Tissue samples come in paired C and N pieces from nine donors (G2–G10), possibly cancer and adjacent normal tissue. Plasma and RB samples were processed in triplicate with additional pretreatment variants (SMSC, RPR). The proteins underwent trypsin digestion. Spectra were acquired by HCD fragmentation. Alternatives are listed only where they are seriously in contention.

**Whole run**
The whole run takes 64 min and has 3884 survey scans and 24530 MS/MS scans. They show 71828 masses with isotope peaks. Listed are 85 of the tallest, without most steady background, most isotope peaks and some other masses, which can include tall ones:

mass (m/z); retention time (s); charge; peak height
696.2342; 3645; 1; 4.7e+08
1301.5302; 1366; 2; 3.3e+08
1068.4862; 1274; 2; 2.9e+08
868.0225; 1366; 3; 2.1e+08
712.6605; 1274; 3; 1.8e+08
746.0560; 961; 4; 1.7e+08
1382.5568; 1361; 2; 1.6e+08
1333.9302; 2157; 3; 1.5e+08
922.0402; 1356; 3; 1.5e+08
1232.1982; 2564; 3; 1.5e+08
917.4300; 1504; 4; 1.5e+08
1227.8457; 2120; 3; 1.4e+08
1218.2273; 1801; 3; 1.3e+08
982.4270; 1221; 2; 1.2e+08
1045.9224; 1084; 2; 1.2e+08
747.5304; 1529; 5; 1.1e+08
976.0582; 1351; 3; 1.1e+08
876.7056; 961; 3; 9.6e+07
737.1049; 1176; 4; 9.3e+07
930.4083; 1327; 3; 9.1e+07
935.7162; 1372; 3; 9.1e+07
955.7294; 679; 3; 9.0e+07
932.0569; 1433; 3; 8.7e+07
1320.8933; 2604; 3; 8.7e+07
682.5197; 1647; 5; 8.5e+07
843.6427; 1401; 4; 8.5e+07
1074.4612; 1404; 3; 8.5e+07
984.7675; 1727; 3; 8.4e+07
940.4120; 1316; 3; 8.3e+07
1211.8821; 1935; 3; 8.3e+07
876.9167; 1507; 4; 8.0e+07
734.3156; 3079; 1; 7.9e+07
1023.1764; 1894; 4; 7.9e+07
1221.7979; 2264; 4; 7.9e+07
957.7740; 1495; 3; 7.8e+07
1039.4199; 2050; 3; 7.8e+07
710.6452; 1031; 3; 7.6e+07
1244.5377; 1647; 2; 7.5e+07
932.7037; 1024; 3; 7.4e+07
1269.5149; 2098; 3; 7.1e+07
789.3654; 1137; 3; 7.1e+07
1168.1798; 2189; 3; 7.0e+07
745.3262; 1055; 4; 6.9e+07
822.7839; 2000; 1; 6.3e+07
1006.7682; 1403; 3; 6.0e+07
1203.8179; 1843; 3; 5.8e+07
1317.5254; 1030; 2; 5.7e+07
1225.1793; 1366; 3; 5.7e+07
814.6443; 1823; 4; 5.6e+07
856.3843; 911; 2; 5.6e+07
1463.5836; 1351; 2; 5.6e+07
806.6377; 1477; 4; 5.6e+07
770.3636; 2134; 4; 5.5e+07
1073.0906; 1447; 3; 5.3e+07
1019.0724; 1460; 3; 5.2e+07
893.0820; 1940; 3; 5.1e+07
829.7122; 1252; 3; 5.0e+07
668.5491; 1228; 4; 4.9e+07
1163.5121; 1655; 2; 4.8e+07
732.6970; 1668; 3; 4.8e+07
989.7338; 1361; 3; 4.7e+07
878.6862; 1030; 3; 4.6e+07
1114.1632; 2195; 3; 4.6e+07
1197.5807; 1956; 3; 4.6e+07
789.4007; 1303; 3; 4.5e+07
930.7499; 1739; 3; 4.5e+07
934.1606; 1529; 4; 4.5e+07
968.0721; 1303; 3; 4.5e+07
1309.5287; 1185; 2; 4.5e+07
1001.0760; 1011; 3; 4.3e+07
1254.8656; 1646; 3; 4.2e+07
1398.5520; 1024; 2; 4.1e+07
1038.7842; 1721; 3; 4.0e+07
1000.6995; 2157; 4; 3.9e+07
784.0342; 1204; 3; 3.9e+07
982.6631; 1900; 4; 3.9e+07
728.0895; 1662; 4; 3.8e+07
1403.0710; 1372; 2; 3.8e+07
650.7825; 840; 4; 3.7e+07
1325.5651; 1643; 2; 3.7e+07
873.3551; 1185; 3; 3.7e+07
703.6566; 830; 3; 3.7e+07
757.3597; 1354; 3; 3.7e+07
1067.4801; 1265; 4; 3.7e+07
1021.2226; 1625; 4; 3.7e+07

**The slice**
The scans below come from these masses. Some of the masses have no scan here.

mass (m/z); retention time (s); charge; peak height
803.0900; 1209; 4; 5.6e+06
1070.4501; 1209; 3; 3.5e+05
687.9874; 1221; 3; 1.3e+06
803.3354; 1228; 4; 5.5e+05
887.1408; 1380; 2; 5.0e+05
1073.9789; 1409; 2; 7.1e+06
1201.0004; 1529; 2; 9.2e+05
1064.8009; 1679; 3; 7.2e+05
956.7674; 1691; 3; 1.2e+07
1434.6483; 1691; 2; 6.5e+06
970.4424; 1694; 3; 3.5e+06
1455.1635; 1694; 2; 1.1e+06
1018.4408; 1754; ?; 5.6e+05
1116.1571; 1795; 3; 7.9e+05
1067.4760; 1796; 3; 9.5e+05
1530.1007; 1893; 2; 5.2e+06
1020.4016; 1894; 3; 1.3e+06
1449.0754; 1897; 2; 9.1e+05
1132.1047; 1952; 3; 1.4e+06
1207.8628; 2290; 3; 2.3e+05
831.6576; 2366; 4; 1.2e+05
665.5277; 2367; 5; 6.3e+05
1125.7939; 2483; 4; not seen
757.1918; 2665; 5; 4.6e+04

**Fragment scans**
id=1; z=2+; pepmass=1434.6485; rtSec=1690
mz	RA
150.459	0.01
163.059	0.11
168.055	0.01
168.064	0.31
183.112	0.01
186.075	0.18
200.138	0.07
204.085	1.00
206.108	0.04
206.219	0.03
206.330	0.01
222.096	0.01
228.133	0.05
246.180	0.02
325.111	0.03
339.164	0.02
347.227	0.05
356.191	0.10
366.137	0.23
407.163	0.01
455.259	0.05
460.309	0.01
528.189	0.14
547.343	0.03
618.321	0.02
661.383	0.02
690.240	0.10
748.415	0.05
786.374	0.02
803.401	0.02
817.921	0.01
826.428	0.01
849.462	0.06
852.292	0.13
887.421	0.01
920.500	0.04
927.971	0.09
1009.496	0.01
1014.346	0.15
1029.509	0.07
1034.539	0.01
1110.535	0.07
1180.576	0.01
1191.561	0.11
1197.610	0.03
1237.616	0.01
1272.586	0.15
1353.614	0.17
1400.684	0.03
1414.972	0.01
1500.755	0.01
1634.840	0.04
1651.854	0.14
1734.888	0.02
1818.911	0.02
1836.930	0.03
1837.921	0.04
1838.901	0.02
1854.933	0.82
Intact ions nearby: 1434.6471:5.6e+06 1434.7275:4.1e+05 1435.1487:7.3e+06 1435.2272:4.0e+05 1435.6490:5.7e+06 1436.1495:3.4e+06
Peptide candidates:
  NLQVYN(+1216.42)ATSNSLTVK - 90%
Peak annotations:
y2 246.180
y3 347.227
y4 460.309
y5 547.343
y6 661.383
y7 748.415
y8 849.462
y9 920.500
y10 1034.539
y11 1197.610
b2 228.133
b3 356.191
b4 455.259
b5 618.321
b7 803.401
y11-NH3 1180.576
b3-NH3 339.164
b7-NH3 786.374
b8-NH3 887.421
a2 200.138
ox HexNAc-2H2O 168.064
ox HexNAc-H2O 186.075
ox HexNAc 204.085
ox HexHexNAc 366.137
ox Hex2HexNAc 528.189
Y0++ 826.428
Y1++ 927.971
Y2++ 1029.509
Y3++ 1110.535
Y4++ 1191.561
Y5++ 1272.586
Y0 1651.854
Y1 1854.933

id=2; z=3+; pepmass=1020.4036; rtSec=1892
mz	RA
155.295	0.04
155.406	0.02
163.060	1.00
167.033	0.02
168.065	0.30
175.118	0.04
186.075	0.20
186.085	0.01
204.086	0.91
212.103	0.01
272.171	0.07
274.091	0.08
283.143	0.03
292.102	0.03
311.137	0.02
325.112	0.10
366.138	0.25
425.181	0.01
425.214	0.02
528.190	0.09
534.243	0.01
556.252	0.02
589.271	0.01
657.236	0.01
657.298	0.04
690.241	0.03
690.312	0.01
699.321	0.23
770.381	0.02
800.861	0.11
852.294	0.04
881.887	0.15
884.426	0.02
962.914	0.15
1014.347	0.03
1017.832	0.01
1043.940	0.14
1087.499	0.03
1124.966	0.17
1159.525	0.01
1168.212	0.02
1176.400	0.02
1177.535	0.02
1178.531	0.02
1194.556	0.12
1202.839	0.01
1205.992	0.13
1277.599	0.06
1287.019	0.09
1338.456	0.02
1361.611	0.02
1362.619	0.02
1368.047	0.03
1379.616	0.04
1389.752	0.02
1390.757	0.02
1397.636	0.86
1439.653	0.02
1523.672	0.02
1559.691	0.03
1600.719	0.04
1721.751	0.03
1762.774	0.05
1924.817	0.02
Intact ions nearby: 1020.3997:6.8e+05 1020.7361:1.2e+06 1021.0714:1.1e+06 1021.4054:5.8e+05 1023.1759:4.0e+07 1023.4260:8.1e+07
Peptide candidates:
  YFNLTMSYR, glycosylated (about 1865 Da of glycan, composition uncertain) - 90%
Peak annotations:
y1 175.118
y3 425.214
y4 556.252
y5 657.298
y6 770.381
y7 884.426
b2 311.137
b3 425.181
a2 283.143
ox HexNAc-2H2O 168.065
ox HexNAc-H2O 186.075
ox HexNAc 204.086
ox HexHexNAc 366.138
ox Hex2HexNAc 528.190
Y2+++ 534.243
Y1++ 699.321
Y2++ 800.861
Y3++ 881.887
Y4++ 962.914
Y5++ 1043.940
Y0 1194.556
Y1 1397.636
Y2 1600.719
Y3 1762.774
Y4 1924.817

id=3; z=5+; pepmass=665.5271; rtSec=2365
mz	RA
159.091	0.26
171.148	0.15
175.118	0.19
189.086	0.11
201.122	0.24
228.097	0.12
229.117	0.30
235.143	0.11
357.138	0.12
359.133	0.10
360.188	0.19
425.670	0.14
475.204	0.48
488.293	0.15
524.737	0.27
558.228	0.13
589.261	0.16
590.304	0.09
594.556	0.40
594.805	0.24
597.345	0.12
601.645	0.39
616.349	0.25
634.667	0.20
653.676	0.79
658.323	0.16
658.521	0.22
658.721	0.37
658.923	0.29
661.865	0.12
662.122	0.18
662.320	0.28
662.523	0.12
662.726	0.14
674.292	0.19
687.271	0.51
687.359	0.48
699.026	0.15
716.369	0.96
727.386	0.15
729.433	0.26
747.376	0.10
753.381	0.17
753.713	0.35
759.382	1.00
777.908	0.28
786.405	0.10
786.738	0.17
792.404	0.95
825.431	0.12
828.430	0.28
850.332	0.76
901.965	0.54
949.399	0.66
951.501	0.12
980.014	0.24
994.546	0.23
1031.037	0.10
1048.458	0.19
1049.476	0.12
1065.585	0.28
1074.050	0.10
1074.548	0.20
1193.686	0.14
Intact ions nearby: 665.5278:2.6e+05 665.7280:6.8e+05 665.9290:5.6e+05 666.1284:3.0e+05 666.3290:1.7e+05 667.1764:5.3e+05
Peptide candidates:
  WGDAGAEYVVESTGVFTTMEKAGAHLQGGAKR - 99%
Peak annotations:
y1 175.118
y5 488.293
y6 616.349
y7 729.433
y10 994.546
y11 1065.585
y12 1193.686
y12++ 597.345
y13++ 661.865
y14++ 727.386
y15++ 777.908
y16++ 828.430
y17++ 901.965
y17+++ 601.645
y18++ 951.501
y18+++ 634.667
y19++ 980.014
y19+++ 653.676
y20+++ 687.359
y21++ 1074.050
y21+++ 716.369
y22+++ 759.382
y23+++ 792.404
y24+++ 825.431
b3 359.133
b6 558.228
b7 687.271
b8 850.332
b9 949.399
b10 1048.458
precursor-NH3^5 662.122
ST internal 189.086
VE-CO internal 201.122
VE internal 229.117
imm W 159.091
precursor-NH3^5 isotope 662.320
precursor-NH3^5 2nd isotope 662.523
precursor-NH3^5 3rd isotope 662.726
y21++ isotope 1074.548

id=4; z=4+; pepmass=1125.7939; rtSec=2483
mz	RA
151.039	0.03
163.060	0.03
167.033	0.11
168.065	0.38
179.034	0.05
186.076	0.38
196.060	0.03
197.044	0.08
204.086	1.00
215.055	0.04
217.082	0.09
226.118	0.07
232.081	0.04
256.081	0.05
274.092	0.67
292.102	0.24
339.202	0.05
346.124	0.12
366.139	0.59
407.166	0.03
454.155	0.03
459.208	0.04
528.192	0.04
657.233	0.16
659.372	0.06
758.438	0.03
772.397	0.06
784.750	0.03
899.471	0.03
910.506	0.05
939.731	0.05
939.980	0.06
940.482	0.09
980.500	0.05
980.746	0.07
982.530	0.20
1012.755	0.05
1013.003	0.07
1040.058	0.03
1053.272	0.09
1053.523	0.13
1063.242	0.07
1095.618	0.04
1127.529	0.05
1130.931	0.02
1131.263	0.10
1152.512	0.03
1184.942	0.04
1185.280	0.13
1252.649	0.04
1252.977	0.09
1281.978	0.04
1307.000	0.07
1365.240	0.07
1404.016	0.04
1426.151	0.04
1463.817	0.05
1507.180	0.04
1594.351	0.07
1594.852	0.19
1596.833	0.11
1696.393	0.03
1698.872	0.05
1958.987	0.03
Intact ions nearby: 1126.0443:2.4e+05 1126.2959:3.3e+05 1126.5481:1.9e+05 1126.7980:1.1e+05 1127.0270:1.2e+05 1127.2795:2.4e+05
Peptide candidates: none found

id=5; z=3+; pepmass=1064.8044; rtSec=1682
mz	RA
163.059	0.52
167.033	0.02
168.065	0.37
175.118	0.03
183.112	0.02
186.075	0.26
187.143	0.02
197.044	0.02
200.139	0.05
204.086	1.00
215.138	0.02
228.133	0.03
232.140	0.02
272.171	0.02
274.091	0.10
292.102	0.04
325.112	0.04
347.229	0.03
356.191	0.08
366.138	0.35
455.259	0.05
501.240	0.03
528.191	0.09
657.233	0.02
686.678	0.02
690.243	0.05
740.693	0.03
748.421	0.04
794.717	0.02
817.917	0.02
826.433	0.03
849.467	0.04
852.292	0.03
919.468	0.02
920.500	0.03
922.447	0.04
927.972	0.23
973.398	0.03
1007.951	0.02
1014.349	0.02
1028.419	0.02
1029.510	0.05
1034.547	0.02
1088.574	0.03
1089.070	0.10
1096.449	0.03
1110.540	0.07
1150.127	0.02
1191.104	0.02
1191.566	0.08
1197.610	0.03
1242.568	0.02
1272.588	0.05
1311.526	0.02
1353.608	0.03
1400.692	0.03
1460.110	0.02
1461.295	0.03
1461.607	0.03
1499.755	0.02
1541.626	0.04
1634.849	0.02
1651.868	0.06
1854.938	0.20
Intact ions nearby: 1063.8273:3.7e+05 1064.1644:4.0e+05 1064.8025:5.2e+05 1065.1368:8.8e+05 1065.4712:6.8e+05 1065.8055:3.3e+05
Peptide candidates:
  NLQVYNATSNSLTVK plus an N-glycan near 1541 Da; its composition is open - 90%
Peak annotations:
y3 347.229
y7 748.421
y8 849.467
y9 920.500
y10 1034.547
y11 1197.610
b2 228.133
b3 356.191
b4 455.259
a2 200.139
ox HexNAc-2H2O 168.065
ox HexNAc-H2O 186.075
ox HexNAc 204.086
ox HexHexNAc 366.138
ox Hex2HexNAc 528.191
Y2+++ 686.678
Y3+++ 740.693
Y4+++ 794.717
Y0++ 826.433
Y1++ 927.972
Y2++ 1029.510
Y3++ 1110.540
Y4++ 1191.566
Y5++ 1272.588
Y0 1651.868
Y1 1854.938
LT-CO internal 187.143
LT internal 215.138

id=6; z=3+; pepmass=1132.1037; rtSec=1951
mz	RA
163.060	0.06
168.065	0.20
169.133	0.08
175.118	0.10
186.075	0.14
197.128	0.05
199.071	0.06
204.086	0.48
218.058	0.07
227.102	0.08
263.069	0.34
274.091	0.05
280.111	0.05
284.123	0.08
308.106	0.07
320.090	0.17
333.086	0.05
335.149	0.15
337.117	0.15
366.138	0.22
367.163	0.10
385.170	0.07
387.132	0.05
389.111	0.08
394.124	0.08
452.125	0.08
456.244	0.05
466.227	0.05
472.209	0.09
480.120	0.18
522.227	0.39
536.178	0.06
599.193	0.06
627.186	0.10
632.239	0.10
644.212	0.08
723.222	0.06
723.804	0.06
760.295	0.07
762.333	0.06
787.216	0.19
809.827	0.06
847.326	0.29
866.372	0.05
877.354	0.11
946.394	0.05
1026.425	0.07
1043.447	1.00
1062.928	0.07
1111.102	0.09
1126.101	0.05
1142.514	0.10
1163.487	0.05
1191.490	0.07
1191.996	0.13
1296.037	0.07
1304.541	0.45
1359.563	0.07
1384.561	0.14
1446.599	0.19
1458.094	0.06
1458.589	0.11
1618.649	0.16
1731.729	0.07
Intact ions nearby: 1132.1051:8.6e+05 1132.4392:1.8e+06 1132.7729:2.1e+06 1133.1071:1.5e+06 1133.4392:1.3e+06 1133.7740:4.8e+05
Peptide candidates:
  M(+15.99)DGC(+57.02)FC(+57.02)PEGTVYDDIGDSGC(+57.02)VPVSQC(+57.02)HC(+57.02)R - 99%
Peak annotations:
y1 175.118
y2 335.149
y3 472.209
y4 632.239
y5 760.295
y6 847.326
y7 946.394
y8 1043.447
y8++ 522.227
y9 1142.514
y11 1359.563
y12 1446.599
y12++ 723.804
y14 1618.649
y14++ 809.827
y15 1731.729
y15++ 866.372
y18++ 1062.928
y21++ 1191.490
y23++ 1304.541
y24++ 1384.561
y25++ 1458.094
b2 263.069
b3 320.090
b4 480.120
b5 627.186
b6 787.216
y4-NH3++ 308.106
y8-NH3 1026.425
y23-NH3++ 1296.037
b2-CH4SO 199.071
b6-CH4SO 723.222
a4 452.125
a5 599.193
precursor-H2O+++ 1126.101
VP-CO internal 169.133
VP internal 197.128
GC(+57.02) internal 218.058
PE internal 227.102
PEG internal 284.123
DGC(+57.02) internal 333.086
PEGT internal 385.170
C(+57.02)PE internal 387.132
YDD internal 394.124
y21++ isotope 1191.996
y25++ isotope 1458.589

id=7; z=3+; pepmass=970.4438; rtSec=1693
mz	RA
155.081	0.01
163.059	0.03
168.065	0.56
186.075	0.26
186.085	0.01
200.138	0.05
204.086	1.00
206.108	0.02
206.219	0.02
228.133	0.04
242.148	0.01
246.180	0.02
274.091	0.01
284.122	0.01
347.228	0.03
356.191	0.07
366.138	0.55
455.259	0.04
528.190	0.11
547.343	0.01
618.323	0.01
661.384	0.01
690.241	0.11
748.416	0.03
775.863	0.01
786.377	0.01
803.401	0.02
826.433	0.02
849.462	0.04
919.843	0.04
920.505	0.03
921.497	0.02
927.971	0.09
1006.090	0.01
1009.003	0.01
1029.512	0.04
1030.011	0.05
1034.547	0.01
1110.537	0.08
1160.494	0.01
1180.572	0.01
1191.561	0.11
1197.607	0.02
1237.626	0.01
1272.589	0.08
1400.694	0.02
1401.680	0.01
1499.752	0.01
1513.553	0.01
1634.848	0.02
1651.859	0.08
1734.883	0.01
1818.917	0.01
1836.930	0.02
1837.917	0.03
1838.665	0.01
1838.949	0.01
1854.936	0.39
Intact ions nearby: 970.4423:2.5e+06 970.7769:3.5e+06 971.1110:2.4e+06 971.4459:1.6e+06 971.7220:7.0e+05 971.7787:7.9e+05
Peptide candidates:
  NLQVYN(+1257.45)ATSNSLTVK - 90%
Peak annotations:
y2 246.180
y3 347.228
y5 547.343
y6 661.384
y7 748.416
y8 849.462
y9 920.505
y10 1034.547
y11 1197.607
b2 228.133
b3 356.191
b4 455.259
b5 618.323
b7 803.401
y11-NH3 1180.572
b7-NH3 786.377
a2 200.138
ox HexNAc-2H2O 168.065
ox HexNAc-H2O 186.075
ox HexNAc 204.086
ox HexHexNAc 366.138
ox Hex2HexNAc 528.190
Y0++ 826.433
Y1++ 927.971
Y2++ 1029.512
Y3++ 1110.537
Y4++ 1191.561
Y5++ 1272.589
Y0 1651.859
Y1 1854.936
NA internal 186.085
LQ internal 242.148
Y2++ isotope 1030.011

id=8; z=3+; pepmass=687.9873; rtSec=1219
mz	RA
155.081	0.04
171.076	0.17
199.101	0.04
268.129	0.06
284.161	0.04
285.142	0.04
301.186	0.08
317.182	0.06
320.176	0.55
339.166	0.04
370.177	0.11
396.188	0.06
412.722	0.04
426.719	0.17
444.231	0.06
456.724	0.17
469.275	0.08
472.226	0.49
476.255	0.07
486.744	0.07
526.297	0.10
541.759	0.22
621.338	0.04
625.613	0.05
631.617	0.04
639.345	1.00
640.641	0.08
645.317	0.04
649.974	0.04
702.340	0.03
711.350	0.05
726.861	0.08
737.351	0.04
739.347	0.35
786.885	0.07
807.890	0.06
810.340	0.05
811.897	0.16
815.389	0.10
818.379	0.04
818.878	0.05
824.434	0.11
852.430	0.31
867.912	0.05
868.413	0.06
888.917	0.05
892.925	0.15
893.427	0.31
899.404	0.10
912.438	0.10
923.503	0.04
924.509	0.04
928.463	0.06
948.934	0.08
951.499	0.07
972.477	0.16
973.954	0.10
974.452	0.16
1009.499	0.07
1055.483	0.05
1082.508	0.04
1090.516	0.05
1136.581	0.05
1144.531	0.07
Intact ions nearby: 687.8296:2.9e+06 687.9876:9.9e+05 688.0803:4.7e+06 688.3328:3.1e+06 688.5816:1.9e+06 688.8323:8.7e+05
Peptide candidates:
  GLP(+15.99)GPP(+15.99)GSNGNP(+15.99)GPP(+15.99)GPSGSP(+15.99)GK - 35%
  anything else - 65%
Peak annotations:
y3 317.182
y7 645.317
y8 702.340
y9 815.389
y10 912.438
y10++ 456.724
y12 1082.508
y12++ 541.759
b3 284.161

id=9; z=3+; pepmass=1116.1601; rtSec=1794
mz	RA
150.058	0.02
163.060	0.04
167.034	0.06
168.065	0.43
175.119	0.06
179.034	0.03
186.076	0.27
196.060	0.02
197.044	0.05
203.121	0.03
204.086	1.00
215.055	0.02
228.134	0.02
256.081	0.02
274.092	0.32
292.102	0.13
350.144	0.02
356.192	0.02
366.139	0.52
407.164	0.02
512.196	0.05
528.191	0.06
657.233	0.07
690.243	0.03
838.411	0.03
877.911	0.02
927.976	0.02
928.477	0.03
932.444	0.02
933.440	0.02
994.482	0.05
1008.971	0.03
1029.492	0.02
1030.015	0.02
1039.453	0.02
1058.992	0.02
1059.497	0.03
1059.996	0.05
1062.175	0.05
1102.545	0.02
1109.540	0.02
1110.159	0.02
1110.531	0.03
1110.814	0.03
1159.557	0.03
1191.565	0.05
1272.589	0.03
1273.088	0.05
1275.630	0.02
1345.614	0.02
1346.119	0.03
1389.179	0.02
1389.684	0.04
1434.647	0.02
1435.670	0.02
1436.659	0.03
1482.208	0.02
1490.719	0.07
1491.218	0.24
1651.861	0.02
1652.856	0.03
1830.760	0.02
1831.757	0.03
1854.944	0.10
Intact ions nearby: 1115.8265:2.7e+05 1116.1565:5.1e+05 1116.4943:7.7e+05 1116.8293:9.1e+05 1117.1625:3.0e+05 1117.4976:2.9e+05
Peptide candidates: unidentified

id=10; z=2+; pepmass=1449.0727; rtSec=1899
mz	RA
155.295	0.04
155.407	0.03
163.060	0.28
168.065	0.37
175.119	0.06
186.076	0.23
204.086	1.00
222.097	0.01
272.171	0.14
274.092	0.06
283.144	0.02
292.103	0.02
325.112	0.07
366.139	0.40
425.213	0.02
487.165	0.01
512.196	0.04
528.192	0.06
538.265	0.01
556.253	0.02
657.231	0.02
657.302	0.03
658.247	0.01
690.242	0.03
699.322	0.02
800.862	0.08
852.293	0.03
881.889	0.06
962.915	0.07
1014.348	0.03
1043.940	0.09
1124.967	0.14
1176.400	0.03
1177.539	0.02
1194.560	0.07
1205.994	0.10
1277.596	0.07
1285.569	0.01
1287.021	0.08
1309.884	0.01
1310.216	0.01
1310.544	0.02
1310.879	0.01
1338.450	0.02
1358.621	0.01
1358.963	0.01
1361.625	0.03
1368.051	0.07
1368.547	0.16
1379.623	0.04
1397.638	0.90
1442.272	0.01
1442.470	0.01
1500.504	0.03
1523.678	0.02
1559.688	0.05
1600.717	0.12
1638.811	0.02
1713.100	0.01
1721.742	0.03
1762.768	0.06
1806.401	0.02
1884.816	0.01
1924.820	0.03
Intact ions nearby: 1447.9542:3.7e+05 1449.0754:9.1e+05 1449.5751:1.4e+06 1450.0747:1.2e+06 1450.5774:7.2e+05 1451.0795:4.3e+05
Peptide candidates:
  YFNLTMSYR carrying about 1703 Da of N-glycan of unsettled composition - 90%
Peak annotations:
y1 175.119
y3 425.213
y4 556.253
y5 657.302
b4 538.265
a2 283.144
ox HexNAc-2H2O 168.065
ox HexNAc-H2O 186.076
ox HexNAc 204.086
ox HexHexNAc 366.139
ox Hex2HexNAc 528.192
Y1++ 699.322
Y2++ 800.862
Y3++ 881.889
Y4++ 962.915
Y5++ 1043.940
Y0 1194.560
Y1 1397.638
Y2 1600.717
Y3 1762.768
Y4 1924.820

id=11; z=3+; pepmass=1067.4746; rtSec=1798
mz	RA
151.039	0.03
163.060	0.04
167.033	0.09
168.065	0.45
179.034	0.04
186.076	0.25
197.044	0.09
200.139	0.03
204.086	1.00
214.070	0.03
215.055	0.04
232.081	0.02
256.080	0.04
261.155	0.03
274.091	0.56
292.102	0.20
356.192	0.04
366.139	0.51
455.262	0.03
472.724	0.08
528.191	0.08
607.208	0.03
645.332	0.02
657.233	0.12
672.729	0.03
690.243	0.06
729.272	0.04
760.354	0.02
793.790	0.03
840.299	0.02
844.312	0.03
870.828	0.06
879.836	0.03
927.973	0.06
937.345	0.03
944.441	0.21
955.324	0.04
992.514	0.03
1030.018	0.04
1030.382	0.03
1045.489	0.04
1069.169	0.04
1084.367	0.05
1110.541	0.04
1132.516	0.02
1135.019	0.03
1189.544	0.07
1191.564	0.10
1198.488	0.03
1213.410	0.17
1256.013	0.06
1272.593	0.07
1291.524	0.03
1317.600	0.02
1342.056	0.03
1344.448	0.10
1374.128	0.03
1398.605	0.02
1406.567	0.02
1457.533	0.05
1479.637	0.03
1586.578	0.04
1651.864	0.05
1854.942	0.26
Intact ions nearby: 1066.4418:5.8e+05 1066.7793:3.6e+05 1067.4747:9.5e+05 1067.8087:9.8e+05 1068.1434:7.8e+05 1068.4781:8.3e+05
Peptide candidates: unidentified

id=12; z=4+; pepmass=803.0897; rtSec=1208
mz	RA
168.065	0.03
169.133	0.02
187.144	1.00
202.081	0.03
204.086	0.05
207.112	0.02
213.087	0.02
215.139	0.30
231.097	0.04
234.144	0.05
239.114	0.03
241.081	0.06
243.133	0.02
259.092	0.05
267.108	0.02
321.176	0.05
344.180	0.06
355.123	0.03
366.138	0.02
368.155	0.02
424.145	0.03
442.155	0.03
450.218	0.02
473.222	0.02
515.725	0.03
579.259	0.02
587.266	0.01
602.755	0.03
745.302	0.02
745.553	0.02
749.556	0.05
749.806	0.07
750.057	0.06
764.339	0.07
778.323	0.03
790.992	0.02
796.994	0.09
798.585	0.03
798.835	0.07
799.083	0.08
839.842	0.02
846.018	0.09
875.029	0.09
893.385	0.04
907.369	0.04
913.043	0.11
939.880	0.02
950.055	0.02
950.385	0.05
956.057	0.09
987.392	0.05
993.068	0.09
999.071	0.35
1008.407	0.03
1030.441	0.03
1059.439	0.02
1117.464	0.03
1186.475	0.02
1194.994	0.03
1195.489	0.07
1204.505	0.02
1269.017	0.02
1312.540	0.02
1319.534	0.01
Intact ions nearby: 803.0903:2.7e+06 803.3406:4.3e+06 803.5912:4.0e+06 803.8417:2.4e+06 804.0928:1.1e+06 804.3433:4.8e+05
Peptide candidates:
  TIEENSFGSQTHEAASNSDSSHEGQEESSK - 99%
Peak annotations:
y2 234.144
y3 321.176
y4 450.218
y5 579.259
y7 764.339
y8 893.385
y9 1030.441
y9++ 515.725
y10 1117.464
y11 1204.505
y11++ 602.755
y12 1319.534
y16++ 839.842
y18++ 939.880
y19++ 1008.407
y23++ 1194.994
y23+++ 796.994
y24+++ 846.018
y25+++ 875.029
y26+++ 913.043
y27+++ 956.057
y28+++ 999.071
y28++++ 749.556
b2 215.139
b3 344.180
b4 473.222
b5 587.266
a2 187.144
precursor-H2O++++ 798.585
precursor-NH3++++ 798.835
NS internal 202.081
EE-CO internal 231.097
TH internal 239.114
EE-H2O internal 241.081
IE internal 243.133
EE internal 259.092
HE internal 267.108
THE internal 368.155
y28++++ isotope 749.806
y28++++ 2nd isotope 750.057
precursor-NH3++++ isotope 799.083
y23++ isotope 1195.489

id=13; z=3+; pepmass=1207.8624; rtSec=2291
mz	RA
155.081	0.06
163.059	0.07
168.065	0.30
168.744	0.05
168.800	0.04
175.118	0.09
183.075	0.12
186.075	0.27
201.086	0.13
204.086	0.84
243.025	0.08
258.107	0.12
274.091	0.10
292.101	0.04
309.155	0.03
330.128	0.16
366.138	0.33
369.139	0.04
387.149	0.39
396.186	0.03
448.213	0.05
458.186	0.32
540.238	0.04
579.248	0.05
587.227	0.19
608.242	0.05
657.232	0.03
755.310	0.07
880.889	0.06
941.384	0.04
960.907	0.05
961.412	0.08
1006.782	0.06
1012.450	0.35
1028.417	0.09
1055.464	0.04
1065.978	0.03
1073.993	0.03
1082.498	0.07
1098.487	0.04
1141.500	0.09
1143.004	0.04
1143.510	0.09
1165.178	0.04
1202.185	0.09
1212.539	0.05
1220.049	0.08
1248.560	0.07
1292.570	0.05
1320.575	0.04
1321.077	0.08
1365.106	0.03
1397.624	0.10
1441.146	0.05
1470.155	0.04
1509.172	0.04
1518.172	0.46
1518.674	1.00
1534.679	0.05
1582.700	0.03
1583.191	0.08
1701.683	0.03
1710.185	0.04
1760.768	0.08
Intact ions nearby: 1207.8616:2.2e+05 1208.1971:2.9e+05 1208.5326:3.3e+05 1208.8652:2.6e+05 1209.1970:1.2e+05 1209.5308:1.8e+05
Peptide candidates:
  (+42.01)-SAEGAEPGPGSGSGPGPGPLC(+57.02)PEHGQALSWFC(+57.02)GSER - 99%
Peak annotations:
y1 175.118
y4 448.213
y5 608.242
y6 755.310
y7 941.384
y8 1028.417
y9 1141.500
y10 1212.539
y12 1397.624
y13 1534.679
y15 1760.768
y15++ 880.889
y16++ 960.907
y18++ 1065.978
y20++ 1143.004
y22++ 1220.049
y23++ 1248.560
y25++ 1320.575
y28++ 1441.146
y30++ 1518.172
y31++ 1582.700
b2 201.086
b3 330.128
b4 387.149
b5 458.186
b6 587.227
y30-H2O++ 1509.172
b2-H2O 183.075
b4-H2O 369.139
precursor-NH3+++ 1202.185
PG internal 155.081
AEG internal 258.107
PGPG internal 309.155
PGPGS internal 396.186
y16++ isotope 961.412
y20++ isotope 1143.510
y25++ isotope 1321.077
y30++ isotope 1518.674
y31++ isotope 1583.191

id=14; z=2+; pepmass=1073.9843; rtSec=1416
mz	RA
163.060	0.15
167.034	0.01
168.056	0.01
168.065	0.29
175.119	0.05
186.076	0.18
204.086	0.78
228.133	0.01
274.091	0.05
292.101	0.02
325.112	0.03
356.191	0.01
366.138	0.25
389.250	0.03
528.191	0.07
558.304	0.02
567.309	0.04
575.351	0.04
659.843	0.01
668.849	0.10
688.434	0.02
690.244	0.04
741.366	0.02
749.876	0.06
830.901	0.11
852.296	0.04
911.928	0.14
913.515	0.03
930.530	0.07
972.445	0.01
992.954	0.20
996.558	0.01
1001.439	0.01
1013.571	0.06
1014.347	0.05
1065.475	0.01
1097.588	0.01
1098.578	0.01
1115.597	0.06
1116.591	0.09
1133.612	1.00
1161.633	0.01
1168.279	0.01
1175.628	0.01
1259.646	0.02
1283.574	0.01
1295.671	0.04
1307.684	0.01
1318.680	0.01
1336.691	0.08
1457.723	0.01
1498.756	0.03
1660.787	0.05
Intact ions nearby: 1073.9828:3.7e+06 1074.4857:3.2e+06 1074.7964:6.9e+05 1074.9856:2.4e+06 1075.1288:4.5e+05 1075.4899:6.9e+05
Peptide candidates:
  QNISVTLR carrying about 1216 Da of N-glycan of unsettled composition - 90%
Peak annotations:
y1 175.119
y3 389.250
y5 575.351
y6 688.434
b3 356.191
ox HexNAc-2H2O 168.065
ox HexNAc-H2O 186.076
ox HexNAc 204.086
ox HexHexNAc 366.138
ox Hex2HexNAc 528.191
Y1++ 567.309
Y2++ 668.849
Y3++ 749.876
Y4++ 830.901
Y5++ 911.928
Y0 930.530
Y1 1133.612
Y2 1336.691
Y3 1498.756
Y4 1660.787
NI internal 228.133

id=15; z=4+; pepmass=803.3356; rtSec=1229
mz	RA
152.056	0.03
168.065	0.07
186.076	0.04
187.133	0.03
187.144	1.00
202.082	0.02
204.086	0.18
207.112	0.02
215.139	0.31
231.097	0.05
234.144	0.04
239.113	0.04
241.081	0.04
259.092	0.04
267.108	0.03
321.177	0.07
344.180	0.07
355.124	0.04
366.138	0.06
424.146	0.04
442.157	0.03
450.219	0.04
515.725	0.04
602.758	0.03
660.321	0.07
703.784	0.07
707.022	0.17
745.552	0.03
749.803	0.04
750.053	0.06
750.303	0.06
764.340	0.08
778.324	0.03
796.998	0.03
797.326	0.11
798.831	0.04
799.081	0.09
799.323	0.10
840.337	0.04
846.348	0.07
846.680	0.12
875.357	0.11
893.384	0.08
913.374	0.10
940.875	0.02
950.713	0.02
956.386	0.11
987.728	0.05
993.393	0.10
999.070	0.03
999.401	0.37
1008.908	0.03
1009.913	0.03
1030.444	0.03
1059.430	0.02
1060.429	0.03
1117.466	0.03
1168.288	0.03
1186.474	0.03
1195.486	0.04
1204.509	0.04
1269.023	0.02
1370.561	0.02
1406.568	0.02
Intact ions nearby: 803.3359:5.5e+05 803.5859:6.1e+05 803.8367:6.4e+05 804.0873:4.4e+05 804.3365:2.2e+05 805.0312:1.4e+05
Relative to scan 12, this peptide measures about 0.98 Da heavier. Shared peaks include that scan's y4, y7, y8, y9, y9++, y10, y11 and y11++. Moved by the same mass, divided by the ion's charge: that scan's y16++ to 840.337, y19++ to 1008.908, y23++ to 1195.486, y23+++ to 797.326, y24+++ to 846.348.
Peptide candidates:
  TIEENSFGSQTHEAASN(+0.98)SDSSHEGQEESSK - 95%
Peak annotations:
y2 234.144
y3 321.177
y4 450.219
y7 764.340
y8 893.384
y9 1030.444
y9++ 515.725
y10 1117.466
y11 1204.509
y11++ 602.758
y13 1406.568
y13++ 703.784
y16++ 840.337
y19++ 1008.908
y20++ 1059.430
y22+++ 778.324
y23++ 1195.486
y23+++ 797.326
y24++ 1269.023
y24+++ 846.348
y25+++ 875.357
y26+++ 913.374
y27+++ 956.386
y28+++ 999.401
y28++++ 749.803
b2 215.139
b3 344.180
a2 187.144
precursor-H2O++++ 798.831
precursor-NH3++++ 799.081
NS internal 202.082
EE-CO internal 231.097
TH internal 239.113
EE-H2O internal 241.081
EE internal 259.092
HE internal 267.108
y28++++ isotope 750.053
y28++++ 2nd isotope 750.303
y24+++ isotope 846.680

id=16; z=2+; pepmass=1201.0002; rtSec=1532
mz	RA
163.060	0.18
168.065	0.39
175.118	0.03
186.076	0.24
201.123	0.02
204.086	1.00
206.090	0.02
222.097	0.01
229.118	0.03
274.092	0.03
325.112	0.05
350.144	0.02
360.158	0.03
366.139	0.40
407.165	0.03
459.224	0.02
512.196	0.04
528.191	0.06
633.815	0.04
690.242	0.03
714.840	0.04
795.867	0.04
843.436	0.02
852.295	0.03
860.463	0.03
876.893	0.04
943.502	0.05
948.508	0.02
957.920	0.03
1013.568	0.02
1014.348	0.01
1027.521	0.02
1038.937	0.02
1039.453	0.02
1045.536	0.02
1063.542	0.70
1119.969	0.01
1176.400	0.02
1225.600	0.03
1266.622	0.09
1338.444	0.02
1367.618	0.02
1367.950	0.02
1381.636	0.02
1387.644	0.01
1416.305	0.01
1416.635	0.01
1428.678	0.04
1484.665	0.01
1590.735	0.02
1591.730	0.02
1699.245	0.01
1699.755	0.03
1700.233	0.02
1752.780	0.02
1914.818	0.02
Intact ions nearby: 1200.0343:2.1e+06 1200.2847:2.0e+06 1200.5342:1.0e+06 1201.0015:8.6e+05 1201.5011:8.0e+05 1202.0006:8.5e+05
Peptide candidates:
  DLMVINR, glycosylated (about 1541 Da of glycan, composition uncertain) - 90%
Peak annotations:
y1 175.118
b2 229.118
b3 360.158
b4 459.224
a2 201.123
ox HexNAc-2H2O 168.065
ox HexNAc-H2O 186.076
ox HexNAc 204.086
ox HexHexNAc 366.139
ox Hex2HexNAc 528.191
Y2++ 633.815
Y3++ 714.840
Y4++ 795.867
Y0 860.463
Y5++ 876.893
Y1 1063.542
Y2 1266.622
Y3 1428.678
Y4 1590.735
Y5 1752.780
Y4 isotope 1591.730

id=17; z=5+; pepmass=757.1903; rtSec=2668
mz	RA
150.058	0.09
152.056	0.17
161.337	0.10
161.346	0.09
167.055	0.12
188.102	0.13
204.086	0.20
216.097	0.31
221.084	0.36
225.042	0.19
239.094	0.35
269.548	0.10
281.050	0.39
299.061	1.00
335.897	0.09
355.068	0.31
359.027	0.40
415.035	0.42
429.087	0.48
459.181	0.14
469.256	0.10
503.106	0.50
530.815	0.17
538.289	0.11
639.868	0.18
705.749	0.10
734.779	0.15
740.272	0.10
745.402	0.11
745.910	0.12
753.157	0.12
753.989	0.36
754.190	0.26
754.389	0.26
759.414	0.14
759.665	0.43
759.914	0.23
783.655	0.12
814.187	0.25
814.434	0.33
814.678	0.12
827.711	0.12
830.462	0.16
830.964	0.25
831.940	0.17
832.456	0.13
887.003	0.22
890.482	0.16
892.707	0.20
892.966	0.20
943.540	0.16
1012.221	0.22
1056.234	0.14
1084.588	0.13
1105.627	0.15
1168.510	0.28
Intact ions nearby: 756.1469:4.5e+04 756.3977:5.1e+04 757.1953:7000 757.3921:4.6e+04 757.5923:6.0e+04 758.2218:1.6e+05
Peptide candidates:
  NTDQASMPDNTAAQKVSHLLGINVTDFTRGILTPR - 60%
  anything else - 40%
Peak annotations:
y9++ 530.815
y13++ 745.402
y15++ 830.462
y16++ 887.003
y17++ 943.540
y28+++ 1012.221
b2 216.097
b4 459.181
a2 188.102
y13++ isotope 745.910
y15++ isotope 830.964

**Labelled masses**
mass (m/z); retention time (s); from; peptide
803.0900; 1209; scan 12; TIEENSFGSQTHEAASNSDSSHEGQEESSK
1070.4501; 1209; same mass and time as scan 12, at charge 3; TIEENSFGSQTHEAASNSDSSHEGQEESSK
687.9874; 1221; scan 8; GLP(+15.99)GPP(+15.99)GSNGNP(+15.99)GPP(+15.99)GPSGSP(+15.99)GK (only a guess)
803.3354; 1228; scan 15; TIEENSFGSQTHEAASN(+0.98)SDSSHEGQEESSK
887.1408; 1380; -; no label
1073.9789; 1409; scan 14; QNISVTLR plus an N-glycan near 1216 Da; its composition is open
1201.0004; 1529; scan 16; DLMVINR, glycosylated (about 1541 Da of glycan, composition uncertain)
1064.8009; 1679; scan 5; NLQVYNATSNSLTVK plus an N-glycan near 1541 Da; its composition is open
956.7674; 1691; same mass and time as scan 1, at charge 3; NLQVYN(+1216.42)ATSNSLTVK
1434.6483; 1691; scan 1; NLQVYN(+1216.42)ATSNSLTVK
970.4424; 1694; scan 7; NLQVYN(+1257.45)ATSNSLTVK
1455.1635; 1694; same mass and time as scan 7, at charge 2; NLQVYN(+1257.45)ATSNSLTVK
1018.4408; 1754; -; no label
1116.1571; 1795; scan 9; no label
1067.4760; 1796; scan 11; no label
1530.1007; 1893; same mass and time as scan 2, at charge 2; YFNLTMSYR carrying about 1865 Da of N-glycan of unsettled composition
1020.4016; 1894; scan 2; YFNLTMSYR with an N-glycan of about 1865 Da, composition not settled
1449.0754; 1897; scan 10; YFNLTMSYR plus an N-glycan near 1703 Da; its composition is open
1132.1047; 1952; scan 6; M(+15.99)DGC(+57.02)FC(+57.02)PEGTVYDDIGDSGC(+57.02)VPVSQC(+57.02)HC(+57.02)R
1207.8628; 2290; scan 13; (+42.01)-SAEGAEPGPGSGSGPGPGPLC(+57.02)PEHGQALSWFC(+57.02)GSER
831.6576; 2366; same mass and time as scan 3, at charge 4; WGDAGAEYVVESTGVFTTMEKAGAHLQGGAKR
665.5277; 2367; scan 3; WGDAGAEYVVESTGVFTTMEKAGAHLQGGAKR
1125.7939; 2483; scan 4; no label
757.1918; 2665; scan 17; NTDQASMPDNTAAQKVSHLLGINVTDFTRGILTPR (uncertain)